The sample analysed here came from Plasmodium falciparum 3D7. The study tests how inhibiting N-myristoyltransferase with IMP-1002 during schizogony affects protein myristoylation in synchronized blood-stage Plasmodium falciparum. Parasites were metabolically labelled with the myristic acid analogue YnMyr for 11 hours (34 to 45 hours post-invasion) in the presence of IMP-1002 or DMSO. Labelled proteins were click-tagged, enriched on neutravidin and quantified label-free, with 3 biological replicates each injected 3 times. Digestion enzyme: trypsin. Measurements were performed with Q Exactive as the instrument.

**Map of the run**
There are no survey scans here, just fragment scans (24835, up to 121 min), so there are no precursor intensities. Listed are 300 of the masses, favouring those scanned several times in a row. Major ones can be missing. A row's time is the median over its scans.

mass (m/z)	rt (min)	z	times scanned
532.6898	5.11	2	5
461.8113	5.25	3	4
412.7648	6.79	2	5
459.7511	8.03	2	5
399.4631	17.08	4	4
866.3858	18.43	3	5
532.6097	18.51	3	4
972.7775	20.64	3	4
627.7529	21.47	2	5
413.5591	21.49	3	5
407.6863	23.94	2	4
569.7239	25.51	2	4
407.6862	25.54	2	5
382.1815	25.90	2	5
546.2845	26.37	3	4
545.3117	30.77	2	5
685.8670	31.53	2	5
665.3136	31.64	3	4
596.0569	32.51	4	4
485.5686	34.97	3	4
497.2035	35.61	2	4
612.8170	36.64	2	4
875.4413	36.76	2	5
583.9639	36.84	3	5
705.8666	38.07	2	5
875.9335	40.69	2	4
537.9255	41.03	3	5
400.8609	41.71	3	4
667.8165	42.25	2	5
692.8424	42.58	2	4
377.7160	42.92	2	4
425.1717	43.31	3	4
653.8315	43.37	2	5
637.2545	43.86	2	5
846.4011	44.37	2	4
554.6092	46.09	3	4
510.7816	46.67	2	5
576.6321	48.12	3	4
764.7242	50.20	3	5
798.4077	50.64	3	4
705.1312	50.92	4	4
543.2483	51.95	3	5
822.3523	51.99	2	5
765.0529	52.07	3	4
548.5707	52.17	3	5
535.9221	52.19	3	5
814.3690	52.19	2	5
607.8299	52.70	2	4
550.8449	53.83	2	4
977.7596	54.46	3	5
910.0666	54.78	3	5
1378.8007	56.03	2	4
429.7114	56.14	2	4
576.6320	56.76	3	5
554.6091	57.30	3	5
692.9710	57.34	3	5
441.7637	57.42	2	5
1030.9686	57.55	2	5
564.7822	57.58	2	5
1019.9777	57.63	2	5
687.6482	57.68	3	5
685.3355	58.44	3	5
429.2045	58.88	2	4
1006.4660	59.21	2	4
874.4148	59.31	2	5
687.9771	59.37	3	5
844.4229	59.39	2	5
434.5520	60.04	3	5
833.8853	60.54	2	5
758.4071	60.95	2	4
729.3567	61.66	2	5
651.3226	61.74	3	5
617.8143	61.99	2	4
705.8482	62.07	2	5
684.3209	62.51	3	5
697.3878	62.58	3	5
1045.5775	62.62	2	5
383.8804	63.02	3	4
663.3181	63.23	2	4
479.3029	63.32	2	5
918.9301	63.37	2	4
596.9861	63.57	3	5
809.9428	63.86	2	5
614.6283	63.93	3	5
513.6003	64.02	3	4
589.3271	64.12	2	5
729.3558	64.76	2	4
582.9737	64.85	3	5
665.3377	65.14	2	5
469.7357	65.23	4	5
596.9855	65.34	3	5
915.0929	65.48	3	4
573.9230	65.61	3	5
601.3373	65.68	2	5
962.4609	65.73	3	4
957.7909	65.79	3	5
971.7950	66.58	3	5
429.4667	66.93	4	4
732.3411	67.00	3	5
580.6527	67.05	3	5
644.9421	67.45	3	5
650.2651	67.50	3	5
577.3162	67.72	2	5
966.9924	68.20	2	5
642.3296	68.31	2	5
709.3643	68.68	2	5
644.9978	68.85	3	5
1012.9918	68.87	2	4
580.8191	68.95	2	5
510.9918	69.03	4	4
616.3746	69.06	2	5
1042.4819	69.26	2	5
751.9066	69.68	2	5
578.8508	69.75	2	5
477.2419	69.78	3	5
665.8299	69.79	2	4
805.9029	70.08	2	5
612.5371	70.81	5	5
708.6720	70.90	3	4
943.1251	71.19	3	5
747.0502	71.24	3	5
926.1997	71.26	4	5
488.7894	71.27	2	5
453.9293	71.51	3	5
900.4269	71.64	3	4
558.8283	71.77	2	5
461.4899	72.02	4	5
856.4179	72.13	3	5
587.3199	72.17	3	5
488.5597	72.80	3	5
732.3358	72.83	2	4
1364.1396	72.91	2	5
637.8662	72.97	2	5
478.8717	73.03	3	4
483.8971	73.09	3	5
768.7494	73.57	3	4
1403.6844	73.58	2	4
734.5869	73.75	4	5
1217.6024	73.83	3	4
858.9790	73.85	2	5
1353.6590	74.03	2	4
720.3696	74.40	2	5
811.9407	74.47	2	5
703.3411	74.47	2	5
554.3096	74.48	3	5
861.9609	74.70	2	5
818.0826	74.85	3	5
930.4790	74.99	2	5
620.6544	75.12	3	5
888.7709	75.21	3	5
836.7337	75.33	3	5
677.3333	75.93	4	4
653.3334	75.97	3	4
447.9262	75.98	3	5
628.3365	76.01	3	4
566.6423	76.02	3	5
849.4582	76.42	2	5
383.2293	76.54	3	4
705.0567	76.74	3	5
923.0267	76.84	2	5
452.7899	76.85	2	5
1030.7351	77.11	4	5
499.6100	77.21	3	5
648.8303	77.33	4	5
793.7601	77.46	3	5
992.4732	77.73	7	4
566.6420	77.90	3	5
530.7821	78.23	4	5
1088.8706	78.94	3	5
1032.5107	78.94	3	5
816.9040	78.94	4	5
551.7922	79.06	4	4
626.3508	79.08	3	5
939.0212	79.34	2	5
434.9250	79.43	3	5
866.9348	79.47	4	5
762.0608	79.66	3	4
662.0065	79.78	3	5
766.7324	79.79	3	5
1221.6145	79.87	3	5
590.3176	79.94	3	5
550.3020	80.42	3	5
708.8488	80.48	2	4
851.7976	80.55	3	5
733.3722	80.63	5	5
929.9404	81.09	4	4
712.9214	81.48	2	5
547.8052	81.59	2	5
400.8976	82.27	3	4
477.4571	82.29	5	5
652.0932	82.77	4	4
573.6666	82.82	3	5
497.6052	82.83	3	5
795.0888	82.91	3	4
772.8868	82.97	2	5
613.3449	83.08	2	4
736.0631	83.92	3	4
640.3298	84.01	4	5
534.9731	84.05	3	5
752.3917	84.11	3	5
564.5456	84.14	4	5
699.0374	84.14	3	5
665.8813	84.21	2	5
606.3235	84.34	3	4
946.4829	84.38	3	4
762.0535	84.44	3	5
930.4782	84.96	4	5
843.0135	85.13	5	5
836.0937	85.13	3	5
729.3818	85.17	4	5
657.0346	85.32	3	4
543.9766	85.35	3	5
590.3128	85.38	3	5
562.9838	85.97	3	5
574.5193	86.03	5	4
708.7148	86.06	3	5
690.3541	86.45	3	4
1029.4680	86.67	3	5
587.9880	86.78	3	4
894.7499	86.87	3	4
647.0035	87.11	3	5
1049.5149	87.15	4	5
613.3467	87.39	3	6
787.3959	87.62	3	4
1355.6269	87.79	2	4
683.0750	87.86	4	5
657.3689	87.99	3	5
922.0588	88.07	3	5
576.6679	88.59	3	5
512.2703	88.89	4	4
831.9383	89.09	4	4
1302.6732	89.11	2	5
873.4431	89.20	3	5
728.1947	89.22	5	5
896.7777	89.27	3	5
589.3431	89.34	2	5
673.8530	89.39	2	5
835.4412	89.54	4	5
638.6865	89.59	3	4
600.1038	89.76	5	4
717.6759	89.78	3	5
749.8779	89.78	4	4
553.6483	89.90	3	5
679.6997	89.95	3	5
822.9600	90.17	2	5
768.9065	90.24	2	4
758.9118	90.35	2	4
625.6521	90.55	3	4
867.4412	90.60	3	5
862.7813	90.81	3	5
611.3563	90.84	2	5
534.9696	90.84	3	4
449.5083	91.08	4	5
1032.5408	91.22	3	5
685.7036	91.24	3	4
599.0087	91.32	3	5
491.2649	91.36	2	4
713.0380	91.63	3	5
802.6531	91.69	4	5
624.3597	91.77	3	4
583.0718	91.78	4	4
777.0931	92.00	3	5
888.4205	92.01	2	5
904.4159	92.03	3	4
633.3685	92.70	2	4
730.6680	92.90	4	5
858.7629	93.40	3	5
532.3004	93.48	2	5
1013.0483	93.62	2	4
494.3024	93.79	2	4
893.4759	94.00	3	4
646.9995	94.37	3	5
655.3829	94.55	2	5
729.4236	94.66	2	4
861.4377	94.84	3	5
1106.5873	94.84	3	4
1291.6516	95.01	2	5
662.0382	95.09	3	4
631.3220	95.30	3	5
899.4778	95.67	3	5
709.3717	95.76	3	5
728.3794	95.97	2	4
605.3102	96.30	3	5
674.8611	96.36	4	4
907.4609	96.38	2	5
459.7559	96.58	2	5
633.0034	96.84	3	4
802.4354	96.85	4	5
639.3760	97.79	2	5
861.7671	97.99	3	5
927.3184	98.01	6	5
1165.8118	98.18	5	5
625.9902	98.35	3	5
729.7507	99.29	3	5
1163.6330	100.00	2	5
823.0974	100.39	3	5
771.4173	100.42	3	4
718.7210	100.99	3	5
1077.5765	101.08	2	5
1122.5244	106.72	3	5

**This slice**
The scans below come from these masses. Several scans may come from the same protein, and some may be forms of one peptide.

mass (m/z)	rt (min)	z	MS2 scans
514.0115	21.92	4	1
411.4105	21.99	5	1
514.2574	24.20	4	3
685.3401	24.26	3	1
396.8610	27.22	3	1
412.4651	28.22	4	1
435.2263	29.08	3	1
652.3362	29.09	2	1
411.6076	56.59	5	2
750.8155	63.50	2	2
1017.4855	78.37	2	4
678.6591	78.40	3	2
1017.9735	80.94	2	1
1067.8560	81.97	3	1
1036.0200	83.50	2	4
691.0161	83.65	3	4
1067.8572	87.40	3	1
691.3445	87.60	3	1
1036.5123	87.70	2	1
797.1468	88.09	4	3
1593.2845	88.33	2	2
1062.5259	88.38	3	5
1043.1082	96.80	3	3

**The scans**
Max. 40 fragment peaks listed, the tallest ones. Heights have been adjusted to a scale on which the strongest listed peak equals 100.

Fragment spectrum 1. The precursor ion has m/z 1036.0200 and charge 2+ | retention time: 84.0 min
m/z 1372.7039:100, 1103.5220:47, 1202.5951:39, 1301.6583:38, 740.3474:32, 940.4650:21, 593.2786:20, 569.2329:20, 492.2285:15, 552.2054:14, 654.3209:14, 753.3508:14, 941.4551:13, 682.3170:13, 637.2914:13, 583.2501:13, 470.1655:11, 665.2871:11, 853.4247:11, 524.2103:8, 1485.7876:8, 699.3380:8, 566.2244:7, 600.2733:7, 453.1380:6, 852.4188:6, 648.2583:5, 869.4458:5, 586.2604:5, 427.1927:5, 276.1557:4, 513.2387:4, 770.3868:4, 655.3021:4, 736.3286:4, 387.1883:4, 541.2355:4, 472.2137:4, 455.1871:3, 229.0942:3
Assigned peaks:
ion	m/z
y2+ +EK	276.1557
y4+ +SE	492.2285
y5+ +T	593.2786
y6+ +F	740.3474
y7+ +I	853.4247
y8+ +S	940.4650
y9+ +Y	1103.5220
y10+ +V	1202.5951
y11+ +V	1301.6583
y12+ +A	1372.7039
y13+ +I	1485.7876
b5+	472.2137
b6+ +N	586.2604
b7+ +I	699.3380
b8+ +A	770.3868
b9+ +V	869.4458
y3-H2O+	387.1883
b5-NH3+	455.1871
b6-NH3+	569.2329
b7-NH3+	682.3170
b8-NH3+	753.3508
b9-NH3+	852.4188
internal NN	229.0942
Hits:
  VSGNNNIAVVYSIFTSEEK (0.99)
From: Merozoite surface protein P92 (PF92, Q8ID66)

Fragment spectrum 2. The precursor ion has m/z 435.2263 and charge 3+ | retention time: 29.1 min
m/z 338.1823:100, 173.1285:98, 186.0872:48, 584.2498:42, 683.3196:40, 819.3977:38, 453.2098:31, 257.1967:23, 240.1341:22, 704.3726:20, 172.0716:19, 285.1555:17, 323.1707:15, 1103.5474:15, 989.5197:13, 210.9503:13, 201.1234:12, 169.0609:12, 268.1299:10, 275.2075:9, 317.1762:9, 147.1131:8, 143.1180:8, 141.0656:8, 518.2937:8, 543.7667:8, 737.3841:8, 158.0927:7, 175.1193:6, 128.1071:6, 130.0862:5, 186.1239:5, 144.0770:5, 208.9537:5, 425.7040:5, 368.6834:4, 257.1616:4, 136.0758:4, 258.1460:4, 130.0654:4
Assigned peaks:
ion	m/z
y1+ +K	147.1131
y2+ +K	275.2075
y4+ +NE	518.2937
y5+ +W	704.3726
y6+ +D	819.3977
y9+ +NGI	1103.5474
b2+ +TV	201.1234
y1-NH3+	130.0862
y2-H2O+	257.1967
y9-NH3++	543.7667
a2+	173.1285
internal NGI	285.1555
Hits:
  TVNGIDWNEKK (0.99)
From: Merozoite surface protein P92 (PF92, Q8ID66)

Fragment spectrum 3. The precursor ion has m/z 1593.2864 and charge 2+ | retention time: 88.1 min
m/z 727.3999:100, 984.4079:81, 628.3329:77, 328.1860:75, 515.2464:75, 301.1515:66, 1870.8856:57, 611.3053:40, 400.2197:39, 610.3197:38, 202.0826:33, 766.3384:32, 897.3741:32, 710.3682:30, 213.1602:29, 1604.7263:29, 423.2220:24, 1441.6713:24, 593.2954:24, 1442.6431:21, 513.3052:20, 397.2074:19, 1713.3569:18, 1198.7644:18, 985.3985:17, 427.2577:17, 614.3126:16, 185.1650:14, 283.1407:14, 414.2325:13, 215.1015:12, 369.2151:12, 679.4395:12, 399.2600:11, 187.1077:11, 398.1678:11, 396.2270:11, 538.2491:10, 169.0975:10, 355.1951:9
Assigned peaks:
ion	m/z
y3+ +FEK	423.2220
y4+ +D	538.2491
y6+ +NN	766.3384
y7+ +M	897.3741
y8+ +S	984.4079
y13+	1441.6713
y14+ +Y	1604.7263
b2+ +VI	213.1602
b3+ +D	328.1860
b4+ +V	427.2577
b6+ +SN	628.3329
b7+ +V	727.3999
b6-H2O+	610.3197
b6-NH3+	611.3053
b7-NH3+	710.3682
a2+	185.1650
a4+	399.2600
internal PA	169.0975
internal VS	187.1077
internal SN	202.0826
internal DV	215.1015
internal VSN-H2O	283.1407
internal VSN	301.1515
internal TPAV	369.2151
internal VSNV	400.2197
internal SNVI	414.2325
Hits:
  VIDVSNVIGTNTTPAVYSGSLLSMNNDFEK (0.90)
From: Merozoite surface protein P92 (PF92, Q8ID66)

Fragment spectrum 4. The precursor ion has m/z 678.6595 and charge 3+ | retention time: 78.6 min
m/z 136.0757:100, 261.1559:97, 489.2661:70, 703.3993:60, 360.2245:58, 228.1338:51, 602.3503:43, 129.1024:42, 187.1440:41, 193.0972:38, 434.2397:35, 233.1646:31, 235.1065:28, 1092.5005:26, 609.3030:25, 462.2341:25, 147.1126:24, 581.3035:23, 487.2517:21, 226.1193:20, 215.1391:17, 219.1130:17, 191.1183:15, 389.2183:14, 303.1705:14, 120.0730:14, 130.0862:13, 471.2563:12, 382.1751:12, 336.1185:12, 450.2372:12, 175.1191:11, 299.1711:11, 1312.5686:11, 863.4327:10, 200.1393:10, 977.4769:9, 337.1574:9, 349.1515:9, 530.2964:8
Assigned peaks:
ion	m/z
y1+ +K	147.1126
y2+ +N	261.1559
y3+ +V	360.2245
y4+ +E	489.2661
y5+ +I	602.3503
y6+ +T	703.3993
y7+ +C[Carbamidomethyl]	863.4327
y8+ +N	977.4769
y9+ +D	1092.5005
b3+ +GGI	228.1338
b5+ +YA	462.2341
b6+ +F	609.3030
y1-H2O+	129.1024
y1-NH3+	130.0862
y4-H2O+	471.2563
a3+	200.1393
a5+	434.2397
internal TI-CO	187.1440
internal AF-CO	191.1183
internal TI	215.1391
internal AF	219.1130
internal YA	235.1065
internal GYD	336.1185
internal YAF	382.1751
internal AFLG	389.2183
imm Y	136.0757
Hits:
  GGIYAFLGYDNC[Carbamidomethyl]TIEVNK (0.99)
From: Merozoite surface protein P92 (PF92, Q8ID66)

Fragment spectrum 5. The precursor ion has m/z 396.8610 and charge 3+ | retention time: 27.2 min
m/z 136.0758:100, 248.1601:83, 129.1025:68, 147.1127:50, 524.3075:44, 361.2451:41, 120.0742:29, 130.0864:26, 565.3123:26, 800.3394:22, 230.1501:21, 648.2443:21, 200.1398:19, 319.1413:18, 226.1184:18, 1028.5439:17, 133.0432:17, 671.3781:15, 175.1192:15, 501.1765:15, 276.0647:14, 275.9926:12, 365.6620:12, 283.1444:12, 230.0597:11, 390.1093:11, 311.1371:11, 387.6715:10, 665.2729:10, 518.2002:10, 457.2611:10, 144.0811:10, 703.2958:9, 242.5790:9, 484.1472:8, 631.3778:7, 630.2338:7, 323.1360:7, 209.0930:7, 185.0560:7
Assigned peaks:
ion	m/z
y1+ +K	147.1127
y2+ +T	248.1601
y3+ +I	361.2451
y4+ +Y	524.3075
y5+ +F	671.3781
y7++ +NK	457.2611
y8+ +D	1028.5439
b2+ +C[Carbamidomethyl]D	276.0647
b3+ +N	390.1093
b4+ +K	518.2002
b5+ +F	665.2729
y1-H2O+	129.1025
y1-NH3+	130.0864
y2-H2O+	230.1501
b4-NH3+	501.1765
b5-NH3+	648.2443
a1+	133.0432
internal FY-CO	283.1444
internal FY	311.1371
imm Y	136.0758
Hits:
  C[Carbamidomethyl]DNKFYITK (0.99)
From: Merozoite surface protein P92 (PF92, Q8ID66)

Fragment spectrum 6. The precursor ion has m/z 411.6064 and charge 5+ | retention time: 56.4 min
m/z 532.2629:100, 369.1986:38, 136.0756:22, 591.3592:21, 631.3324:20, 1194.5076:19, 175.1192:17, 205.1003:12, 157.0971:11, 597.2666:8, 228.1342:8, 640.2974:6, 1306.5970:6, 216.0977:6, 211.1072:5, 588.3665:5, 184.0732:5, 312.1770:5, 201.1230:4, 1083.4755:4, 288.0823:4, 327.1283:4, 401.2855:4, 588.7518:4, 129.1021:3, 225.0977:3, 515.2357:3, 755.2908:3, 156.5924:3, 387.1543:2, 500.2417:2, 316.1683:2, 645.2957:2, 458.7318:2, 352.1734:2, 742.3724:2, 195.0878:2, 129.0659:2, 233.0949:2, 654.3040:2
Assigned peaks:
ion	m/z
y1+ +R	175.1192
y2+ +H	312.1770
y2++	156.5924
y3+ +G	369.1986
y4+ +Y	532.2629
y5+ +V	631.3324
y5++	316.1683
y8++ +GDI	458.7318
y13+++	500.2417
b2+ +VQ	228.1342
y3-NH3+	352.1734
y4-NH3+	515.2357
b2-NH3+	211.1072
internal GH	195.0878
internal LS	201.1230
internal TN	216.0977
internal SH	225.0977
internal N[Deamidated]GD	288.0823
imm Y	136.0756
Hits:
  VQTNLSHDKN[Deamidated]GDIVYGHR (0.75)
  VQTN[Deamidated]LSHDKNGDIVYGHR (0.15)
From: Merozoite surface protein P92 (PF92, Q8ID66)

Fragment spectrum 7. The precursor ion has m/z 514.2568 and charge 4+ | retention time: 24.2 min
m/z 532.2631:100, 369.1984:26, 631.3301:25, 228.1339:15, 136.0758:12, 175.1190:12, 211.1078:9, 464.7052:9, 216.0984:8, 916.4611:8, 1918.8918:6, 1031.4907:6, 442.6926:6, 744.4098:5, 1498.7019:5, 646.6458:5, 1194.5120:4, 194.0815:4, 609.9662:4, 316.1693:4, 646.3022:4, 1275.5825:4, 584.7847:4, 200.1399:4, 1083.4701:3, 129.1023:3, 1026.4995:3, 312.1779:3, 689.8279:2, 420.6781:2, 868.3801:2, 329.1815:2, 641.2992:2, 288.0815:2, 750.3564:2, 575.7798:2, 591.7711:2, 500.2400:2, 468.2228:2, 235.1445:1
Assigned peaks:
ion	m/z
y1+ +R	175.1190
y2+ +H	312.1779
y3+ +G	369.1984
y4+ +Y	532.2631
y5+ +V	631.3301
y5++	316.1693
y6+ +I	744.4098
y8+ +GD	916.4611
y9+ +N[Deamidated]	1031.4907
y13+	1498.7019
y13+++	500.2400
b2+ +VQ	228.1339
b3+ +T	329.1815
b2-NH3+	211.1078
a2+	200.1399
internal TN	216.0984
internal N[Deamidated]GD	288.0815
internal SHDK	468.2228
imm Y	136.0758
Hits:
  VQTNLSHDKN[Deamidated]GDIVYGHR (0.98)
From: Merozoite surface protein P92 (PF92, Q8ID66)

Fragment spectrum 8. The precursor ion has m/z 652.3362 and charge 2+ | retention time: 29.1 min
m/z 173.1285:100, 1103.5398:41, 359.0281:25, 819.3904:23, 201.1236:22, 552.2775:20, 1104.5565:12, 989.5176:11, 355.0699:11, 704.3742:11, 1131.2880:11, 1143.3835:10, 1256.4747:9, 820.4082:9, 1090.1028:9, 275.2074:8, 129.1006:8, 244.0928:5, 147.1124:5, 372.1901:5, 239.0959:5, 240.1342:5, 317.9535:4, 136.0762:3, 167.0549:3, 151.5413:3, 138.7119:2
The same neutral mass as scan 2, at another charge and at about the same time. The peaks in common include scan 2's b2+, y1+, y2+, y5+, y6+ and y9+.
Assigned peaks:
ion	m/z
y1+ +K	147.1124
y2+ +K	275.2074
y5+ +WNE	704.3742
y6+ +D	819.3904
y8+ +GI	989.5176
y9+ +N	1103.5398
y9++	552.2775
b2+ +TV	201.1236
b4+ +NG	372.1901
y1-H2O+	129.1006
a2+	173.1285
internal NE	244.0928
Hits:
  TVNGIDWNEKK (0.99)
From: Merozoite surface protein P92 (PF92, Q8ID66)

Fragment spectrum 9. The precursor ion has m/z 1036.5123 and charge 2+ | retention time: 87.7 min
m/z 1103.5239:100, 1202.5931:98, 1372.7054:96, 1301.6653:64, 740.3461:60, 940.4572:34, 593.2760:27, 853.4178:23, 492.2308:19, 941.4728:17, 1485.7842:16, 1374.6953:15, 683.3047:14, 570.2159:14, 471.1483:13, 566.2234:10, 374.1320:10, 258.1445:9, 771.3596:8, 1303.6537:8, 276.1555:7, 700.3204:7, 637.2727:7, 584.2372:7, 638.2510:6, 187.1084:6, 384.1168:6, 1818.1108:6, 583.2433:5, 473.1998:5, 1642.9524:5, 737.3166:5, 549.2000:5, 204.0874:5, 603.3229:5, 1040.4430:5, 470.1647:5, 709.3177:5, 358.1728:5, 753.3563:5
Relative to scan 1, this peptide measures about 0.98 Da heavier. Shared peaks include that scan's y5+, y6+, y8+, y9+, y10+, y11+, y12+ and y13+. Shifted by that mass: that scan's b5+ to 473.1998, b7+ to 700.3204, b8+ to 771.3596.
Assigned peaks:
ion	m/z
y2+ +EK	276.1555
y4+ +SE	492.2308
y5+ +T	593.2760
y6+ +F	740.3461
y8+ +SI	940.4572
y9+ +Y	1103.5239
y10+ +V	1202.5931
y11+ +V	1301.6653
y12+ +A	1372.7054
y13+ +I	1485.7842
b2+ +VS	187.1084
b4+ +GN	358.1728
b5+ +N[Deamidated]	473.1998
b7+ +NI	700.3204
b8+ +A	771.3596
y2-H2O+	258.1445
b6-NH3+	570.2159
b7-NH3+	683.3047
b8-H2O+	753.3563
internal SGNN[Deamidated]	374.1320
Hits:
  VSGNN[Deamidated]NIAVVYSIFTSEEK (0.90)
  VSGN[Deamidated]NNIAVVYSIFTSEEK (0.10)
These differ only in where the modification sits.
From: Merozoite surface protein P92 (PF92, Q8ID66)

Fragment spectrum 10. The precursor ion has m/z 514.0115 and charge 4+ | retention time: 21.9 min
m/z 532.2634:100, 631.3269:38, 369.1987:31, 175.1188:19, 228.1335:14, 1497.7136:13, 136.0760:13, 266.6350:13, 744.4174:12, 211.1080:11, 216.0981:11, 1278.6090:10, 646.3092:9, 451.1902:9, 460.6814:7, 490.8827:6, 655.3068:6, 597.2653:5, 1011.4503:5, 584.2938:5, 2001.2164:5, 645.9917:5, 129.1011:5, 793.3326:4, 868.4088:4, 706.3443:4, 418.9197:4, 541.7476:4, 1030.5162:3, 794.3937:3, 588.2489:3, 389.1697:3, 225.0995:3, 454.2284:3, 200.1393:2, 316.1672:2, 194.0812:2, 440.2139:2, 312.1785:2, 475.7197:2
Compared with scan 7, the neutral mass is about 0.98 Da lighter. The peaks in common include that scan's b2+, y1+, y2+, y3+, y4+, y5+, y5++ and y6+. Shifted by that mass: scan 7's y9+ to 1030.5162, y13+ to 1497.7136.
Assigned peaks:
ion	m/z
y1+ +R	175.1188
y2+ +H	312.1785
y3+ +G	369.1987
y4+ +Y	532.2634
y4++	266.6350
y5+ +V	631.3269
y5++	316.1672
y6+ +I	744.4174
y9+ +NGD	1030.5162
y13+	1497.7136
b2+ +VQ	228.1335
b12++	655.3068
b2-NH3+	211.1080
b12-H2O++	646.3092
a2+	200.1393
internal TN	216.0981
internal SH	225.0995
imm Y	136.0760
Hits:
  VQTNLSHDKNGDIVYGHR (0.99)
From: Merozoite surface protein P92 (PF92, Q8ID66)

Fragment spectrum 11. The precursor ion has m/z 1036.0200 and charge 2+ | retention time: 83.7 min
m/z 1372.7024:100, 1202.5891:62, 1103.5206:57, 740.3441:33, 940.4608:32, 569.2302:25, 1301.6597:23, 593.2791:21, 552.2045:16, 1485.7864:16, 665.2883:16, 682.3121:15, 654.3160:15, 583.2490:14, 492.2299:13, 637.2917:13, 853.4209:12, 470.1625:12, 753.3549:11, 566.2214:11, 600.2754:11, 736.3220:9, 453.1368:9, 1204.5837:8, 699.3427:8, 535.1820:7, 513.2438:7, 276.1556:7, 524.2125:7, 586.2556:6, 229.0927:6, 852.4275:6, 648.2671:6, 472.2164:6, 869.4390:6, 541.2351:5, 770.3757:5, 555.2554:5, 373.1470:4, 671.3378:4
Same precursor as scan 1 and at about the same time. Recurring here: that scan's y6+, y7+, y8+, y9+, y10+, y11+, y12+ and y13+.
Assigned peaks:
ion	m/z
y2+ +EK	276.1556
y4+ +SE	492.2299
y5+ +T	593.2791
y6+ +F	740.3441
y7+ +I	853.4209
y8+ +S	940.4608
y9+ +Y	1103.5206
y10+ +V	1202.5891
y11+ +V	1301.6597
y12+ +A	1372.7024
y13+ +I	1485.7864
b5+	472.2164
b6+ +N	586.2556
b7+ +I	699.3427
b8+ +A	770.3757
b9+ +V	869.4390
b6-NH3+	569.2302
b7-NH3+	682.3121
b8-NH3+	753.3549
b9-NH3+	852.4275
internal NN	229.0927
internal SGNN	373.1470
Hits:
  VSGNNNIAVVYSIFTSEEK (0.99)
From: Merozoite surface protein P92 (PF92, Q8ID66)

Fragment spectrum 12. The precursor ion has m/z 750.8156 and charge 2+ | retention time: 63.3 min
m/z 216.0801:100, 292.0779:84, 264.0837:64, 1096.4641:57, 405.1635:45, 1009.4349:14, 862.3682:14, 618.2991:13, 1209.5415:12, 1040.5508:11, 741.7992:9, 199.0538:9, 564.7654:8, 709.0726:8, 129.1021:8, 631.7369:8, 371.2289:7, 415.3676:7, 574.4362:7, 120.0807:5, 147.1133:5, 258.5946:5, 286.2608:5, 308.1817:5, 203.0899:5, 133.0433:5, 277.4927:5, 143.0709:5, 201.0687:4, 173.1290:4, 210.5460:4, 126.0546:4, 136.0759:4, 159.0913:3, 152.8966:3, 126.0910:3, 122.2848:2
Assigned peaks:
ion	m/z
y1+ +K	147.1133
y5+	618.2991
y7+ +DE	862.3682
y8+ +F	1009.4349
y9+ +S	1096.4641
y10+ +L	1209.5415
b2+ +C[Carbamidomethyl]M	292.0779
b3+ +L	405.1635
y1-H2O+	129.1021
a1+	133.0433
a2+	264.0837
prec-H2O++	741.7992
imm F	120.0807
imm W	159.0913
Hits:
  C[Carbamidomethyl]MLSFDEGNNWK (0.99)
From: Merozoite surface protein P92 (PF92, Q8ID66)

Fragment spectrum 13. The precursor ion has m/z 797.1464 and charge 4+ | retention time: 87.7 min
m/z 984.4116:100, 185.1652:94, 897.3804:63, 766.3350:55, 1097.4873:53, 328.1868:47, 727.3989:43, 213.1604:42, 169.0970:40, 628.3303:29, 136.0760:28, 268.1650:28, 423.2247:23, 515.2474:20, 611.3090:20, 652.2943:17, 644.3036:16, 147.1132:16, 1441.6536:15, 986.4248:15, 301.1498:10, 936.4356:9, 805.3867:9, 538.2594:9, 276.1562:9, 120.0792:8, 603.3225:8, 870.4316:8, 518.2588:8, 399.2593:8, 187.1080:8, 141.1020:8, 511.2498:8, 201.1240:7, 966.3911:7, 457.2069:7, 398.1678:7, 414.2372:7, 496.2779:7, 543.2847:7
The same neutral mass as scan 3, in a different charge state and at about the same time. Recurring here: that scan's b3+, b6+, b7+, y3+, y6+, y7+, y8+ and y13+.
Assigned peaks:
ion	m/z
y1+ +K	147.1132
y2+ +E	276.1562
y3+ +F	423.2247
y5+ +ND	652.2943
y6+ +N	766.3350
y7+ +M	897.3804
y8+ +S	984.4116
y9+ +L	1097.4873
y13+	1441.6536
y17++	936.4356
b2+ +VI	213.1604
b3+ +D	328.1868
b6+ +VSN	628.3303
b7+ +V	727.3989
y8-H2O+	966.3911
b5-H2O+	496.2779
b6-NH3+	611.3090
a2+	185.1652
internal PA-CO	141.1020
internal PA	169.0970
internal VS	187.1080
internal SL	201.1240
internal PAV	268.1650
internal VSN	301.1498
internal SNVI	414.2372
internal PAVYS	518.2588
imm F	120.0792
imm Y	136.0760
Hits:
  VIDVSNVIGTNTTPAVYSGSLLSMNNDFEK (0.99)
From: Merozoite surface protein P92 (PF92, Q8ID66)

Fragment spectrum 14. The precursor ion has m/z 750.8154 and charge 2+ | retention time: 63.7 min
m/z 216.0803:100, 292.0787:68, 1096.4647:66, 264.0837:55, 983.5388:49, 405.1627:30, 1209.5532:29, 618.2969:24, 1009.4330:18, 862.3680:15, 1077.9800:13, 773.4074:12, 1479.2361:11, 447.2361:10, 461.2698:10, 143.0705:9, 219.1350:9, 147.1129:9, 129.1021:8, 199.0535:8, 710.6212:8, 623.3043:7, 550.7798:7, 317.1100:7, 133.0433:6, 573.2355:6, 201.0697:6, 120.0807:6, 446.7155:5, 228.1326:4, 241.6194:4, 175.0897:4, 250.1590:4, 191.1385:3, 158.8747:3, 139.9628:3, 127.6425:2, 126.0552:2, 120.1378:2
The same precursor as scan 12 and at about the same time. The peaks in common include that scan's b2+, b3+, y1+, y5+, y7+, y8+, y9+ and y10+.
Assigned peaks:
ion	m/z
y1+ +K	147.1129
y3+ +NW	447.2361
y5+ +GN	618.2969
y7+ +DE	862.3680
y8+ +F	1009.4330
y9+ +S	1096.4647
y10+ +L	1209.5532
b2+ +C[Carbamidomethyl]M	292.0787
b3+ +L	405.1627
y1-H2O+	129.1021
a1+	133.0433
a2+	264.0837
imm F	120.0807
Hits:
  C[Carbamidomethyl]MLSFDEGNNWK (0.99)
From: Merozoite surface protein P92 (PF92, Q8ID66)

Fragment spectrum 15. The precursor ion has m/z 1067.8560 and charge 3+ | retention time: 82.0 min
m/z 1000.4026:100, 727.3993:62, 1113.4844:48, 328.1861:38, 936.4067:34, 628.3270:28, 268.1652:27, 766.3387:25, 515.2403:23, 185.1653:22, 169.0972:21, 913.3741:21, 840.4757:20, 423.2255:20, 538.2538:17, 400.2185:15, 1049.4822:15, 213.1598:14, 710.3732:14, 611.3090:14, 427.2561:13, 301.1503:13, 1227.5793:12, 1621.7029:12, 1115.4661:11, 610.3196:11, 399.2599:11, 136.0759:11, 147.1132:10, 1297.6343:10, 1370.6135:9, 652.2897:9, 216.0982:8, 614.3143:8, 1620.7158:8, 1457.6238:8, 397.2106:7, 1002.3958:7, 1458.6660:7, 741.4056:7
Compared with scan 3, the neutral mass is about 15.99 Da heavier. The peaks in common include scan 3's b2+, b3+, b4+, b6+, b7+, y3+, y4+ and y6+. Shifted by that mass: scan 3's y7+ to 913.3741, y8+ to 1000.4026, y14+ to 1620.7158.
Assigned peaks:
ion	m/z
y1+ +K	147.1132
y3+ +FE	423.2255
y4+ +D	538.2538
y5+ +N	652.2897
y6+ +N	766.3387
y7+ +M[Oxidation]	913.3741
y8+ +S	1000.4026
y9+ +L	1113.4844
y12+ +GSL	1370.6135
y14+ +YS	1620.7158
b2+ +VI	213.1598
b3+ +D	328.1861
b4+ +V	427.2561
b6+ +SN	628.3270
b7+ +V	727.3993
b8+ +I	840.4757
y8-CH4SO+	936.4067
y9-CH4SO+	1049.4822
b6-H2O+	610.3196
b6-NH3+	611.3090
b7-NH3+	710.3732
a2+	185.1653
a4+	399.2599
internal PA	169.0972
internal TN	216.0982
internal PAV	268.1652
internal VSN	301.1503
internal VSNV	400.2185
imm Y	136.0759
Hits:
  VIDVSNVIGTNTTPAVYSGSLLSM[Oxidation]NNDFEK (0.99)
From: Merozoite surface protein P92 (PF92, Q8ID66)

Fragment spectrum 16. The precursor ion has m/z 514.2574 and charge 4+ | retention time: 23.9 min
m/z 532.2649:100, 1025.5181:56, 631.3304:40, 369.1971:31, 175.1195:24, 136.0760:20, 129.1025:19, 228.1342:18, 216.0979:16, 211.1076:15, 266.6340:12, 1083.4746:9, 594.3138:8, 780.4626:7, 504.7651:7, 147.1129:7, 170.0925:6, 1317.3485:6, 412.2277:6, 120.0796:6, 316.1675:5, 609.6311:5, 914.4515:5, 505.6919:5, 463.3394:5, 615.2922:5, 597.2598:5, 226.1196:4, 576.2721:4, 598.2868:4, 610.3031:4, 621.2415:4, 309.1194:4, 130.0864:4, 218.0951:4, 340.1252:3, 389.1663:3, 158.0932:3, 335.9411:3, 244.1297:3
The same precursor as scan 7 and at about the same time. Recurring here: scan 7's b2+, y1+, y3+, y4+, y5+ and y5++.
Assigned peaks:
ion	m/z
y1+ +R	175.1195
y3+ +GH	369.1971
y4+ +Y	532.2649
y4++	266.6340
y5+ +V	631.3304
y5++	316.1675
y16+++	609.6311
b2+ +VQ	228.1342
b11++	598.2868
y1-NH3+	158.0932
b2-NH3+	211.1076
internal TN	216.0979
internal DK	244.1297
internal SHD	340.1252
imm Y	136.0760
Hits:
  VQTNLSHDKN[Deamidated]GDIVYGHR (0.70)
  VQTN[Deamidated]LSHDKNGDIVYGHR (0.20)
From: Merozoite surface protein P92 (PF92, Q8ID66)

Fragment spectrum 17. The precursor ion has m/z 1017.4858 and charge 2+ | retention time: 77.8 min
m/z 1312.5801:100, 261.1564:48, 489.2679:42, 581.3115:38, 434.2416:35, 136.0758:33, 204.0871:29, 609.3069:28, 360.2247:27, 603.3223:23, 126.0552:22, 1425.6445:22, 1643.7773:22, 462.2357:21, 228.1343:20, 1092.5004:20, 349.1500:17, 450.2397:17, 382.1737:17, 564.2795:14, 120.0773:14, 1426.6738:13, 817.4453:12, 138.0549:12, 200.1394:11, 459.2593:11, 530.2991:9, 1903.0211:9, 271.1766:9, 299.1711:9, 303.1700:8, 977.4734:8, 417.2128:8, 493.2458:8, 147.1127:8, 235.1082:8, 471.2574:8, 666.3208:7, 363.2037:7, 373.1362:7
The same neutral mass as scan 4, in a different charge state. The peaks in common include that scan's b5+, b6+, y1+, y2+, y3+, y4+, y8+ and y9+.
Assigned peaks:
ion	m/z
y1+ +K	147.1127
y2+ +N	261.1564
y3+ +V	360.2247
y4+ +E	489.2679
y8+	977.4734
y9+ +D	1092.5004
y11+ +GY	1312.5801
y14+ +AFL	1643.7773
b3+ +GGI	228.1343
b5+ +YA	462.2357
b6+ +F	609.3069
y4-H2O+	471.2574
a3+	200.1394
a5+	434.2416
a6+	581.3115
internal YA	235.1082
internal YAF	382.1737
imm Y	136.0758
Hits:
  GGIYAFLGYDNC[Carbamidomethyl]TIEVNK (0.99)
From: Merozoite surface protein P92 (PF92, Q8ID66)

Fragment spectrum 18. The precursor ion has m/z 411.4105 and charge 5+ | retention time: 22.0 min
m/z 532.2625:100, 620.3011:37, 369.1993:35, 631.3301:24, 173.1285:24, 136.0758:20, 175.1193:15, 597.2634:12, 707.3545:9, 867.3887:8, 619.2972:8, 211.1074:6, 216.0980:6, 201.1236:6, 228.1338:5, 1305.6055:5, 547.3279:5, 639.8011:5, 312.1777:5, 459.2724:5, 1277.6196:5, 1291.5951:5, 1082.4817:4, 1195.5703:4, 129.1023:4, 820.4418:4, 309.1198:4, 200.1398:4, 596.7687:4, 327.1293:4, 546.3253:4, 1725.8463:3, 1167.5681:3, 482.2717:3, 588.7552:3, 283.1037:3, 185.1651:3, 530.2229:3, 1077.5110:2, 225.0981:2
Same neutral mass as scan 10, at another charge and at about the same time. Recurring here: scan 10's b2+, y1+, y2+, y3+, y4+ and y5+.
Assigned peaks:
ion	m/z
y1+ +R	175.1193
y2+ +H	312.1777
y3+ +G	369.1993
y4+ +Y	532.2625
y5+ +V	631.3301
b2+ +VQ	228.1338
b2-NH3+	211.1074
b12-H2O+	1291.5951
a2+	200.1398
internal LS-CO	173.1285
internal LS	201.1236
internal TN	216.0980
internal SH	225.0981
imm Y	136.0758
Hits:
  VQTNLSHDKNGDIVYGHR (0.90)
From: Merozoite surface protein P92 (PF92, Q8ID66)

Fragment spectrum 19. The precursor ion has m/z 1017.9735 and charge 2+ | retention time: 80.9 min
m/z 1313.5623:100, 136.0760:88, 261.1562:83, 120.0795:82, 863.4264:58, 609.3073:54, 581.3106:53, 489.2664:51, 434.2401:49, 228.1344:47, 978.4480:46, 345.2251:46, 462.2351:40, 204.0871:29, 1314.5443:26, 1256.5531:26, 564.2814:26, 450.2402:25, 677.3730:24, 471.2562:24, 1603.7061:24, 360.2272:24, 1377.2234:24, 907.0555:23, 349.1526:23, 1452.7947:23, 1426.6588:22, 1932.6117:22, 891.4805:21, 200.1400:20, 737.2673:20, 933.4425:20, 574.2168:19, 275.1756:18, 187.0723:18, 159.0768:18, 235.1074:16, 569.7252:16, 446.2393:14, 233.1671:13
Against scan 17, this peptide measures about 0.98 Da heavier. The peaks in common include scan 17's b3+, b5+, b6+, y2+, y3+ and y4+. Shifted by that mass: that scan's y8+ to 978.4480, y11+ to 1313.5623.
Assigned peaks:
ion	m/z
y2+ +NK	261.1562
y3+ +V	360.2272
y4+ +E	489.2664
y7+ +C[Carbamidomethyl]TI	863.4264
y8+ +N[Deamidated]	978.4480
y10+ +YD	1256.5531
y11+ +G	1313.5623
y12+ +L	1426.6588
b3+ +GGI	228.1344
b5+ +YA	462.2351
b6+ +F	609.3073
y4-H2O+	471.2562
b12-H2O+	1314.5443
a3+	200.1400
a5+	434.2401
a6+	581.3106
internal YA	235.1074
imm F	120.0795
imm Y	136.0760
Hits:
  GGIYAFLGYDN[Deamidated]C[Carbamidomethyl]TIEVNK (0.99)
From: Merozoite surface protein P92 (PF92, Q8ID66)

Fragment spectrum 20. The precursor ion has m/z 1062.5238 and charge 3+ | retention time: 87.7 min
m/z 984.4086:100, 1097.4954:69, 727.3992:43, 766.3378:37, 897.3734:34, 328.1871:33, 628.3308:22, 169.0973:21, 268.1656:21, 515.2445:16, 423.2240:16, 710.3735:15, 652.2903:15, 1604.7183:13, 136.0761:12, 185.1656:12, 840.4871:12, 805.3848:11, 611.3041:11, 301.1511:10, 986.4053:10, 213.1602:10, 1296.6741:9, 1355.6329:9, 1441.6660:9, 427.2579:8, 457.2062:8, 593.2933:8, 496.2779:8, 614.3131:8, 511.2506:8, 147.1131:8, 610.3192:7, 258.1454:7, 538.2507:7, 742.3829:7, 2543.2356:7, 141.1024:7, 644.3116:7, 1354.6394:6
Same neutral mass as scan 13, in a different charge state and at about the same time. Recurring here: that scan's y1+, y3+, y5+, y6+, y7+, y8+, y9+ and y13+.
Assigned peaks:
ion	m/z
y1+ +K	147.1131
y3+ +FE	423.2240
y4+ +D	538.2507
y5+ +N	652.2903
y6+ +N	766.3378
y7+ +M	897.3734
y8+ +S	984.4086
y9+ +L	1097.4954
y12+ +GSL	1354.6394
y13+ +S	1441.6660
y14+ +Y	1604.7183
b2+ +VI	213.1602
b3+ +D	328.1871
b4+ +V	427.2579
b6+ +SN	628.3308
b7+ +V	727.3992
b8+ +I	840.4871
y2-H2O+	258.1454
b5-H2O+	496.2779
b6-H2O+	610.3192
b6-NH3+	611.3041
b7-NH3+	710.3735
b13-H2O+	1296.6741
a2+	185.1656
internal PA-CO	141.1024
internal PA	169.0973
internal PAV	268.1656
internal VSN	301.1511
imm Y	136.0761
y12+ M+1	1355.6329
Hits:
  VIDVSNVIGTNTTPAVYSGSLLSMNNDFEK (0.99)
From: Merozoite surface protein P92 (PF92, Q8ID66)

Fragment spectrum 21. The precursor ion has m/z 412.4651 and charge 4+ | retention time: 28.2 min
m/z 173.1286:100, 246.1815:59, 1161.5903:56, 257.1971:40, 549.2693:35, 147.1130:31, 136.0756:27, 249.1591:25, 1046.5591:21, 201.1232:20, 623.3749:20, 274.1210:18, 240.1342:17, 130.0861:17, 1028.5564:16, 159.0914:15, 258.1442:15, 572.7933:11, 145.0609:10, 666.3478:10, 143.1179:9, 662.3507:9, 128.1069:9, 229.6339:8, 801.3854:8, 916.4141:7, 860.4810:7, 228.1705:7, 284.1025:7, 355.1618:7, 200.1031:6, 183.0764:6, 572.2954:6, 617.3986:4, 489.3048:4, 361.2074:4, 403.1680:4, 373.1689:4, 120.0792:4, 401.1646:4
Assigned peaks:
ion	m/z
y1+ +K	147.1130
y2+ +V	246.1815
y3+ +D	361.2074
y4+ +K	489.3048
y5+ +K	617.3986
y7+ +NE	860.4810
y8+ +W	1046.5591
y9+ +D	1161.5903
y11++ +GI	666.3478
b2+ +TV	201.1232
b4+ +N[Deamidated]G	373.1689
y1-NH3+	130.0861
y2-H2O+	228.1705
y8-H2O+	1028.5564
y9-H2O++	572.2954
y9-NH3++	572.7933
b4-H2O+	355.1618
a2+	173.1286
internal EK-H2O	240.1342
internal KK	257.1971
internal EK	258.1442
internal N[Deamidated]GID	401.1646
imm W	159.0914
Hits:
  TVN[Deamidated]GIDWNEKKDVK (0.90)
From: Merozoite surface protein P92 (PF92, Q8ID66)

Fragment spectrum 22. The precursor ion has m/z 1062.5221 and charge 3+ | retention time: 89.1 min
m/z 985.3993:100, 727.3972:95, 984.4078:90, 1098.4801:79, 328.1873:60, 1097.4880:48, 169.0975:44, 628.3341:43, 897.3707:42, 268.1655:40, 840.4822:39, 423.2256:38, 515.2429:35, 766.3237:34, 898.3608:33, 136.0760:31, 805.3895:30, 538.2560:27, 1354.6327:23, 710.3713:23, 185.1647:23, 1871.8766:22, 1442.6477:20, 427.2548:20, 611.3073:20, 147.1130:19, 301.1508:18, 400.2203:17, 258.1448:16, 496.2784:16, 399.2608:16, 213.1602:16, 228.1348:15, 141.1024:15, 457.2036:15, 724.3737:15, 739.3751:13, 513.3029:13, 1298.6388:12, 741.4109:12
Same precursor as scan 20. The peaks in common include scan 20's y1+, y3+, y4+, y6+, y7+, y8+, y9+ and y12+.
Assigned peaks:
ion	m/z
y1+ +K	147.1130
y3+ +FE	423.2256
y4+ +D	538.2560
y6+ +NN	766.3237
y7+ +M	897.3707
y8+ +S	984.4078
y9+ +L	1097.4880
y12+ +GSL	1354.6327
y17+	1871.8766
b2+ +VI	213.1602
b3+ +D	328.1873
b4+ +V	427.2548
b6+ +SN	628.3341
b7+ +V	727.3972
b8+ +I	840.4822
y2-H2O+	258.1448
b5-H2O+	496.2784
b6-NH3+	611.3073
b7-NH3+	710.3713
a2+	185.1647
a4+	399.2608
internal PA-CO	141.1024
internal PA	169.0975
internal PAV	268.1655
internal VSN	301.1508
internal VSNV	400.2203
imm Y	136.0760
Hits:
  VIDVSNVIGTNTTPAVYSGSLLSMNNDFEK (0.99)
From: Merozoite surface protein P92 (PF92, Q8ID66)

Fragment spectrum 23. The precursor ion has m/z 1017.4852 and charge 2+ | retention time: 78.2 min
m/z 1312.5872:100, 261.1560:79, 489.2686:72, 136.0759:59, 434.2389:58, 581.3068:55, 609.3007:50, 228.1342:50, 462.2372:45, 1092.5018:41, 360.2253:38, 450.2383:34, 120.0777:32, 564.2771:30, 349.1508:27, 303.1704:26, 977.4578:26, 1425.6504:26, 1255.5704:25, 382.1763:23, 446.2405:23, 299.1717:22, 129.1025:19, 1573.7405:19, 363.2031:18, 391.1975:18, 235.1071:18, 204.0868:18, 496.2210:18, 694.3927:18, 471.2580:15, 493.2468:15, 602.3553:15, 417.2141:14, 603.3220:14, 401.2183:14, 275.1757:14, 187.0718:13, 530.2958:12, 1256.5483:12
The same neutral mass as scan 4, in a different charge state and at about the same time. The peaks in common include scan 4's b5+, b6+, y2+, y3+, y4+, y5+, y8+ and y9+.
Assigned peaks:
ion	m/z
y2+ +NK	261.1560
y3+ +V	360.2253
y4+ +E	489.2686
y5+ +I	602.3553
y8+ +NC[Carbamidomethyl]T	977.4578
y9+ +D	1092.5018
y10+ +Y	1255.5704
y11+ +G	1312.5872
y12+ +L	1425.6504
b3+ +GGI	228.1342
b4+ +Y	391.1975
b5+ +A	462.2372
b6+ +F	609.3007
y1-H2O+	129.1025
y4-H2O+	471.2580
a4+	363.2031
a5+	434.2389
a6+	581.3068
internal YA	235.1071
internal YAF	382.1763
imm Y	136.0759
Hits:
  GGIYAFLGYDNC[Carbamidomethyl]TIEVNK (0.99)
From: Merozoite surface protein P92 (PF92, Q8ID66)

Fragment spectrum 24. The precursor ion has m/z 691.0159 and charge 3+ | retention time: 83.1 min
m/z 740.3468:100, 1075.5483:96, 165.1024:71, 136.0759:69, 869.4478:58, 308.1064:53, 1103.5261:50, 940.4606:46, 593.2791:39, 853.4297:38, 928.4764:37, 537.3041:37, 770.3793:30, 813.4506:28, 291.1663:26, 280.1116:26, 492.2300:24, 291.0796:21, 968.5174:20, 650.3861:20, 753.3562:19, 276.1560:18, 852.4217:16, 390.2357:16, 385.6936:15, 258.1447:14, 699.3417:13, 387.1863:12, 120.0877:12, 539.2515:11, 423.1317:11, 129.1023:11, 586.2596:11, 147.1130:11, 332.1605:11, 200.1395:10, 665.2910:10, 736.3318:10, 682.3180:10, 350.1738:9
Same neutral mass as scan 1, in a different charge state. Recurring here: scan 1's b9+, y2+, y4+, y5+, y6+, y7+, y8+ and y9+.
Assigned peaks:
ion	m/z
y1+ +K	147.1130
y2+ +E	276.1560
y4+ +SE	492.2300
y5+ +T	593.2791
y6+ +F	740.3468
y7+ +I	853.4297
y8+ +S	940.4606
y9+ +Y	1103.5261
b6+	586.2596
b7+ +I	699.3417
b8+ +A	770.3793
b9+ +V	869.4478
b10+ +V	968.5174
y1-H2O+	129.1023
y2-H2O+	258.1447
y3-H2O+	387.1863
b7-NH3+	682.3180
b8-NH3+	753.3562
b9-NH3+	852.4217
internal VYS-H2O	332.1605
internal VYS	350.1738
imm Y	136.0759
Hits:
  VSGNNNIAVVYSIFTSEEK (0.99)
From: Merozoite surface protein P92 (PF92, Q8ID66)
Apparently also in the isolation window: FC[Carbamidomethyl]FDYIFVGSK/2 at m/z 691.83, with y3+ 291.1663, b2+ 308.1064, y4+ 390.2357, y5+ 537.3041, y6+ 650.3861, y7+ 813.4506, y8+ 928.4764, y9+ 1075.5483

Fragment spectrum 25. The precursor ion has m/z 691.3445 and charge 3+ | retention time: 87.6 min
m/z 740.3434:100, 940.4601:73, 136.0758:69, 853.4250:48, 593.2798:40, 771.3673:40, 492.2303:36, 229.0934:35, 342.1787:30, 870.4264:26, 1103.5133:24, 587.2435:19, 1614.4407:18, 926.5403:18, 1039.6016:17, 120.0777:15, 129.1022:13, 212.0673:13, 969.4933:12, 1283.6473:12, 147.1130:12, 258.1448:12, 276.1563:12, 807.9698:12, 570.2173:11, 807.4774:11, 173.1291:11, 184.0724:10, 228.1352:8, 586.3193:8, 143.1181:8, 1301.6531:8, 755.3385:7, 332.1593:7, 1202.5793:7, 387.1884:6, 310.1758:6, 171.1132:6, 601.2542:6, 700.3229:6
Assigned peaks:
ion	m/z
y1+ +K	147.1130
y2+ +E	276.1563
y4+ +SE	492.2303
y5+ +T	593.2798
y6+ +F	740.3434
y7+ +I	853.4250
y8+ +S	940.4601
y9+ +Y	1103.5133
y10+ +V	1202.5793
y11+ +V	1301.6531
b6+	587.2435
b7+ +I	700.3229
b8+ +A	771.3673
b9+ +V	870.4264
b10+ +V	969.4933
y1-H2O+	129.1022
y2-H2O+	258.1448
y3-H2O+	387.1884
y11-H2O+	1283.6473
b6-NH3+	570.2173
internal AV-CO	143.1181
internal AV	171.1132
internal NI	228.1352
internal NN	229.0934
internal NNI	342.1787
imm Y	136.0758
Hits:
  VSGN[Deamidated]NNIAVVYSIFTSEEK (0.40)
  VSGNNN[Deamidated]IAVVYSIFTSEEK (0.35)
  VSGNN[Deamidated]NIAVVYSIFTSEEK (0.20)
These differ only in where the modification sits.
From: Merozoite surface protein P92 (PF92, Q8ID66)

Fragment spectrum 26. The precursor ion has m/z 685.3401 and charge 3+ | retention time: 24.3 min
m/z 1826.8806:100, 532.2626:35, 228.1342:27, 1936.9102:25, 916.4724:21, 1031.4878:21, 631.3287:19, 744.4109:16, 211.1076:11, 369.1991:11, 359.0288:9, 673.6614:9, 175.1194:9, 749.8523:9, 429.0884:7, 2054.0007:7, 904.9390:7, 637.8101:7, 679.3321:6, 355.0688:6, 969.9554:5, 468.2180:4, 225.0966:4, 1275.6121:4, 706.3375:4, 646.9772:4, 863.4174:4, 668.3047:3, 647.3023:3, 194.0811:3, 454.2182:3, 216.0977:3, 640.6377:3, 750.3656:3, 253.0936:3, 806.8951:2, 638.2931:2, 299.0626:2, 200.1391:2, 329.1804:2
Same neutral mass as scan 7, in a different charge state and at about the same time. Shared peaks include that scan's b3+, y1+, y3+, y4+, y5+, y6+, y8+ and y9+.
Assigned peaks:
ion	m/z
y1+ +R	175.1194
y3+ +GH	369.1991
y4+ +Y	532.2626
y5+ +V	631.3287
y6+ +I	744.4109
y8+ +GD	916.4724
y9+ +N[Deamidated]	1031.4878
y11++ +DK	637.8101
y12++ +H	706.3375
y13++ +S	749.8523
y15++ +NL	863.4174
y16+ +T	1826.8806
b2+ +VQ	228.1342
b3+ +T	329.1804
y16-H2O++	904.9390
y17-H2O+	1936.9102
b2-NH3+	211.1076
a2+	200.1391
prec-H2O+++	679.3321
prec+	2054.0007
internal TN	216.0977
internal SH	225.0966
internal HD	253.0936
internal SHDK	468.2180
Hits:
  VQTNLSHDKN[Deamidated]GDIVYGHR (0.99)
From: Merozoite surface protein P92 (PF92, Q8ID66)

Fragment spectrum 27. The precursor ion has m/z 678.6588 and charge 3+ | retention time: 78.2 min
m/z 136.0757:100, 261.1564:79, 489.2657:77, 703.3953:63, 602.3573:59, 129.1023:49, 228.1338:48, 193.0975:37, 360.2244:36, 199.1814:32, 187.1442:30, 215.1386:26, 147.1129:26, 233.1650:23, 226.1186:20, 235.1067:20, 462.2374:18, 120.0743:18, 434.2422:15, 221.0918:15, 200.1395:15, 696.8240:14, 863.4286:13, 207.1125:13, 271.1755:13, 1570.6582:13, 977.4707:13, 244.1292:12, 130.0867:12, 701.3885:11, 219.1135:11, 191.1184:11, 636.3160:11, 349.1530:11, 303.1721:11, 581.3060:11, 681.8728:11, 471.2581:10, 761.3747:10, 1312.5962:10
Same neutral mass as scan 23, in a different charge state and at about the same time. Recurring here: scan 23's b3+, b5+, y2+, y3+, y4+, y5+, y8+ and y11+.
Assigned peaks:
ion	m/z
y1+ +K	147.1129
y2+ +N	261.1564
y3+ +V	360.2244
y4+ +E	489.2657
y5+ +I	602.3573
y6+ +T	703.3953
y7+ +C[Carbamidomethyl]	863.4286
y8+ +N	977.4707
y11+ +GYD	1312.5962
b3+ +GGI	228.1338
b5+ +YA	462.2374
y1-H2O+	129.1023
y1-NH3+	130.0867
y2-NH3+	244.1292
y4-H2O+	471.2581
a3+	200.1395
a5+	434.2422
internal TI-CO	187.1442
internal AF-CO	191.1184
internal GY-CO	193.0975
internal YA-CO	207.1125
internal TI	215.1386
internal AF	219.1135
internal GY	221.0918
internal YA	235.1067
imm Y	136.0757
Hits:
  GGIYAFLGYDNC[Carbamidomethyl]TIEVNK (0.99)
From: Merozoite surface protein P92 (PF92, Q8ID66)

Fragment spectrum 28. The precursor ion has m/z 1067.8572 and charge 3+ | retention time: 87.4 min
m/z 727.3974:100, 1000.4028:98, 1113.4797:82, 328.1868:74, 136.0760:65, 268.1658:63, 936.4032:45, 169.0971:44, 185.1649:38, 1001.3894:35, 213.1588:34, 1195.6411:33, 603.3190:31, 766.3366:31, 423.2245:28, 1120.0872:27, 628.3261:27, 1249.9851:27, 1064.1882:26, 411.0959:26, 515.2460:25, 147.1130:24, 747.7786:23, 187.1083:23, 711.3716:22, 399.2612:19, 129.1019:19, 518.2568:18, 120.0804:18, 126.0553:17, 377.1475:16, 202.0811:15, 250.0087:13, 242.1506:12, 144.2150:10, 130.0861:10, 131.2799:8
Same precursor as scan 15, but 5 min later. The peaks in common include scan 15's b3+, b6+, b7+, y1+, y3+, y6+, y8+ and y9+.
Assigned peaks:
ion	m/z
y1+ +K	147.1130
y3+ +FE	423.2245
y6+ +NND	766.3366
y8+ +SM[Oxidation]	1000.4028
y9+ +L	1113.4797
b2+ +VI	213.1588
b3+ +D	328.1868
b6+ +VSN	628.3261
b7+ +V	727.3974
y1-H2O+	129.1019
y1-NH3+	130.0861
y8-CH4SO+	936.4032
b12-H2O+	1195.6411
a2+	185.1649
internal PA	169.0971
internal VS	187.1083
internal SN	202.0811
internal PAV	268.1658
internal NDF	377.1475
internal PAVYS	518.2568
imm F	120.0804
imm Y	136.0760
Hits:
  VIDVSNVIGTNTTPAVYSGSLLSM[Oxidation]NNDFEK (0.90)
From: Merozoite surface protein P92 (PF92, Q8ID66)

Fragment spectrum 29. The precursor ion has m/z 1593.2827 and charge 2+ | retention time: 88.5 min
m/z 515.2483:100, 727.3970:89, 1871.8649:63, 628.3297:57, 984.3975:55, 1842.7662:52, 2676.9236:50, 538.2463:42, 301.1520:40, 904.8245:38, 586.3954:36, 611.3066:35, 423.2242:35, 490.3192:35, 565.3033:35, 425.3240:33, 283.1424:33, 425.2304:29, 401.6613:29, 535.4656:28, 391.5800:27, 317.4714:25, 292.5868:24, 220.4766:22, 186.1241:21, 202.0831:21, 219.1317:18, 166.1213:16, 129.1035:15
The same neutral mass as scan 20, in a different charge state. Recurring here: scan 20's b6+, b7+, y3+, y4+ and y8+.
Assigned peaks:
ion	m/z
y3+ +FEK	423.2242
y4+ +D	538.2463
y8+	984.3975
y17+	1871.8649
b6+	628.3297
b7+ +V	727.3970
b6-NH3+	611.3066
Hits:
  VIDVSNVIGTNTTPAVYSGSLLSMNNDFEK (0.60)
From: Merozoite surface protein P92 (PF92, Q8ID66), if the peptide is right

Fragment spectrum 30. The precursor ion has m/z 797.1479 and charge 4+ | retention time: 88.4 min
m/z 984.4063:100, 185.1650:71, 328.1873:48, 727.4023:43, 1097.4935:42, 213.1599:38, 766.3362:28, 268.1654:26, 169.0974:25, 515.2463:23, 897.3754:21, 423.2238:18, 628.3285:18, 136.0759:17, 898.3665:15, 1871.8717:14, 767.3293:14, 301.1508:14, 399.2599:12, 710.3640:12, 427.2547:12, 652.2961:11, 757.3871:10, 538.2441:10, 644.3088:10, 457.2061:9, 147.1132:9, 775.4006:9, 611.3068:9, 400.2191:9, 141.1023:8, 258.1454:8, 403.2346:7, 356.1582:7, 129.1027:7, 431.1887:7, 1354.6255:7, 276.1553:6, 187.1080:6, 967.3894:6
Same neutral mass as scan 3, in a different charge state and at about the same time. Shared peaks include that scan's b4+, b6+, b7+, y3+, y4+, y6+, y7+ and y8+.
Assigned peaks:
ion	m/z
y1+ +K	147.1132
y2+ +E	276.1553
y3+ +F	423.2238
y4+ +D	538.2441
y5+ +N	652.2961
y6+ +N	766.3362
y7+ +M	897.3754
y8+ +S	984.4063
y9+ +L	1097.4935
y12+ +GSL	1354.6255
y17+	1871.8717
b2+ +VI	213.1599
b3+ +D	328.1873
b4+ +V	427.2547
b6+ +SN	628.3285
b7+ +V	727.4023
y1-H2O+	129.1027
y2-H2O+	258.1454
y8-NH3+	967.3894
b6-NH3+	611.3068
b7-NH3+	710.3640
a2+	185.1650
a4+	399.2599
internal PA-CO	141.1023
internal PA	169.0974
internal VS	187.1080
internal PAV	268.1654
internal VSN	301.1508
internal VSNV	400.2191
imm Y	136.0759
Hits:
  VIDVSNVIGTNTTPAVYSGSLLSMNNDFEK (0.99)
From: Merozoite surface protein P92 (PF92, Q8ID66)

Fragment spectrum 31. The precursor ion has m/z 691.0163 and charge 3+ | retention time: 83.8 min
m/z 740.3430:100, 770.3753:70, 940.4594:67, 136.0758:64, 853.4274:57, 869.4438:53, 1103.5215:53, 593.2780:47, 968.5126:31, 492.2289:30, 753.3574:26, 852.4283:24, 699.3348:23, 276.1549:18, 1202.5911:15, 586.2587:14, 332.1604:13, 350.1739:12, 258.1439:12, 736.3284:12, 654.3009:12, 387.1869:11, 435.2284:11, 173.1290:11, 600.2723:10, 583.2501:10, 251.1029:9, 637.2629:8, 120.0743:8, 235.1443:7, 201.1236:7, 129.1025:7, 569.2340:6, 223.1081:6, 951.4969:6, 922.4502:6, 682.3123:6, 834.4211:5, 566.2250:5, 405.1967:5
Same precursor as scan 24. The peaks in common include that scan's b10+, y2+, y4+, y5+, y6+, y7+, y8+ and y9+.
Assigned peaks:
ion	m/z
y2+ +EK	276.1549
y3+ +E	405.1967
y4+ +S	492.2289
y5+ +T	593.2780
y6+ +F	740.3430
y7+ +I	853.4274
y8+ +S	940.4594
y9+ +Y	1103.5215
y10+ +V	1202.5911
b6+	586.2587
b7+ +I	699.3348
b8+ +A	770.3753
b9+ +V	869.4438
b10+ +V	968.5126
y1-H2O+	129.1025
y2-H2O+	258.1439
y3-H2O+	387.1869
y8-H2O+	922.4502
b6-NH3+	569.2340
b7-NH3+	682.3123
b8-NH3+	753.3574
internal SI-CO	173.1290
internal SI	201.1236
internal YS-CO	223.1081
internal YS	251.1029
imm Y	136.0758
Hits:
  VSGNNNIAVVYSIFTSEEK (0.99)
From: Merozoite surface protein P92 (PF92, Q8ID66)

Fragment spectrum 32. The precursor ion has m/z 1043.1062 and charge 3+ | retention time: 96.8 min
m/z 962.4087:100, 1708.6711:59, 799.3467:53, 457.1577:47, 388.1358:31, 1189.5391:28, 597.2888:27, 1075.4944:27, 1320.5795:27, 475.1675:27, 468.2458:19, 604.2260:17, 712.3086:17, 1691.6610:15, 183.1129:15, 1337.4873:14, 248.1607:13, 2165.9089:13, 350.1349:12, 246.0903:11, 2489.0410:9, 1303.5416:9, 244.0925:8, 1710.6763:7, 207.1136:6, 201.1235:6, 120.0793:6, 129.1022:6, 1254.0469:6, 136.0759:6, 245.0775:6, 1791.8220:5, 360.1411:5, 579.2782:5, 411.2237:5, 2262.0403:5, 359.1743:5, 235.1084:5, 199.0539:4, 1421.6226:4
Assigned peaks:
ion	m/z
y2+ +TK	248.1607
y3+ +Y	411.2237
y4+ +G	468.2458
y5+ +E	597.2888
y6+ +D	712.3086
y7+ +S	799.3467
y8+ +Y	962.4087
y9+ +L	1075.4944
y10+ +N	1189.5391
y11+ +M	1320.5795
b3+ +C[Pyro-carbamidomethyl]ML	388.1358
b4+ +S	475.1675
b11+	1337.4873
b14+ +KNE	1708.6711
b18+	2165.9089
y1-H2O+	129.1022
y5-H2O+	579.2782
y11-NH3+	1303.5416
y21-NH3+	2489.0410
b4-H2O+	457.1577
b5-H2O+	604.2260
b14-NH3+	1691.6610
a3+	360.1411
internal LS-H2O	183.1129
internal LS	201.1235
internal SF-CO	207.1136
internal SF	235.1084
internal NE	244.0925
internal DE	245.0775
internal MN	246.0903
internal SFD	350.1349
internal MNL	359.1743
imm F	120.0793
imm Y	136.0759
Hits:
  C[Pyro-carbamidomethyl]MLSFDEGNNWKNEVMNLYSDEGYTK (0.70)
From: Merozoite surface protein P92 (PF92, Q8ID66), if the peptide is right

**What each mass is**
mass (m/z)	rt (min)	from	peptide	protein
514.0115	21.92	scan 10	VQTNLSHDKNGDIVYGHR	PF92
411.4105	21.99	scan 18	VQTNLSHDKNGDIVYGHR	PF92
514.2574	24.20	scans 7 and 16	VQTNLSHDKN[Deamidated]GDIVYGHR	PF92
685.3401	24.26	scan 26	VQTNLSHDKN[Deamidated]GDIVYGHR	PF92
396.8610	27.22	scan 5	C[Carbamidomethyl]DNKFYITK	PF92
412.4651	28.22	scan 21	TVN[Deamidated]GIDWNEKKDVK	PF92
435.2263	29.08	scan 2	TVNGIDWNEKK	PF92
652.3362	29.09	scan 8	TVNGIDWNEKK	PF92
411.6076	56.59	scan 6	VQTNLSHDKN[Deamidated]GDIVYGHR (uncertain)	PF92
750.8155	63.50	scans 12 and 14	C[Carbamidomethyl]MLSFDEGNNWK	PF92
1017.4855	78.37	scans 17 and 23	GGIYAFLGYDNC[Carbamidomethyl]TIEVNK	PF92
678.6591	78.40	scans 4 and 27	GGIYAFLGYDNC[Carbamidomethyl]TIEVNK	PF92
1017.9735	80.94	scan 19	GGIYAFLGYDN[Deamidated]C[Carbamidomethyl]TIEVNK	PF92
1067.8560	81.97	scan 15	VIDVSNVIGTNTTPAVYSGSLLSM[Oxidation]NNDFEK	PF92
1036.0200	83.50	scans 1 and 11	VSGNNNIAVVYSIFTSEEK	PF92
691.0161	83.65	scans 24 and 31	VSGNNNIAVVYSIFTSEEK	PF92
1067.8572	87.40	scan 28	VIDVSNVIGTNTTPAVYSGSLLSM[Oxidation]NNDFEK	PF92
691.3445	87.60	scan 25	VSGN[Deamidated]NNIAVVYSIFTSEEK (site uncertain)	PF92
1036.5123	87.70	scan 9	VSGNN[Deamidated]NIAVVYSIFTSEEK (site uncertain)	PF92
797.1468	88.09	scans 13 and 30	VIDVSNVIGTNTTPAVYSGSLLSMNNDFEK	PF92
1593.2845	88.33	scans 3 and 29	VIDVSNVIGTNTTPAVYSGSLLSMNNDFEK	PF92
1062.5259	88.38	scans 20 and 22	VIDVSNVIGTNTTPAVYSGSLLSMNNDFEK	PF92
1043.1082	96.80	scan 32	C[Pyro-carbamidomethyl]MLSFDEGNNWKNEVMNLYSDEGYTK (uncertain)	PF92, if the peptide is right

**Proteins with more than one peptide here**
- Scans 1, 2, 3, 4, 5, 6, 7, 8, 9, 10, 11, 12, 13, 14, 15, 16, 17, 18, 19, 20, 21, 22, 23, 24, 25, 26, 27, 28, 30 and 31: 8 peptides of Merozoite surface protein P92 (PF92, Q8ID66). These scans cover residues 34-51, 55-105, 112-120, 132-161 and 191-202 of its 796 residues. Scans 29 and 32 may belong here too.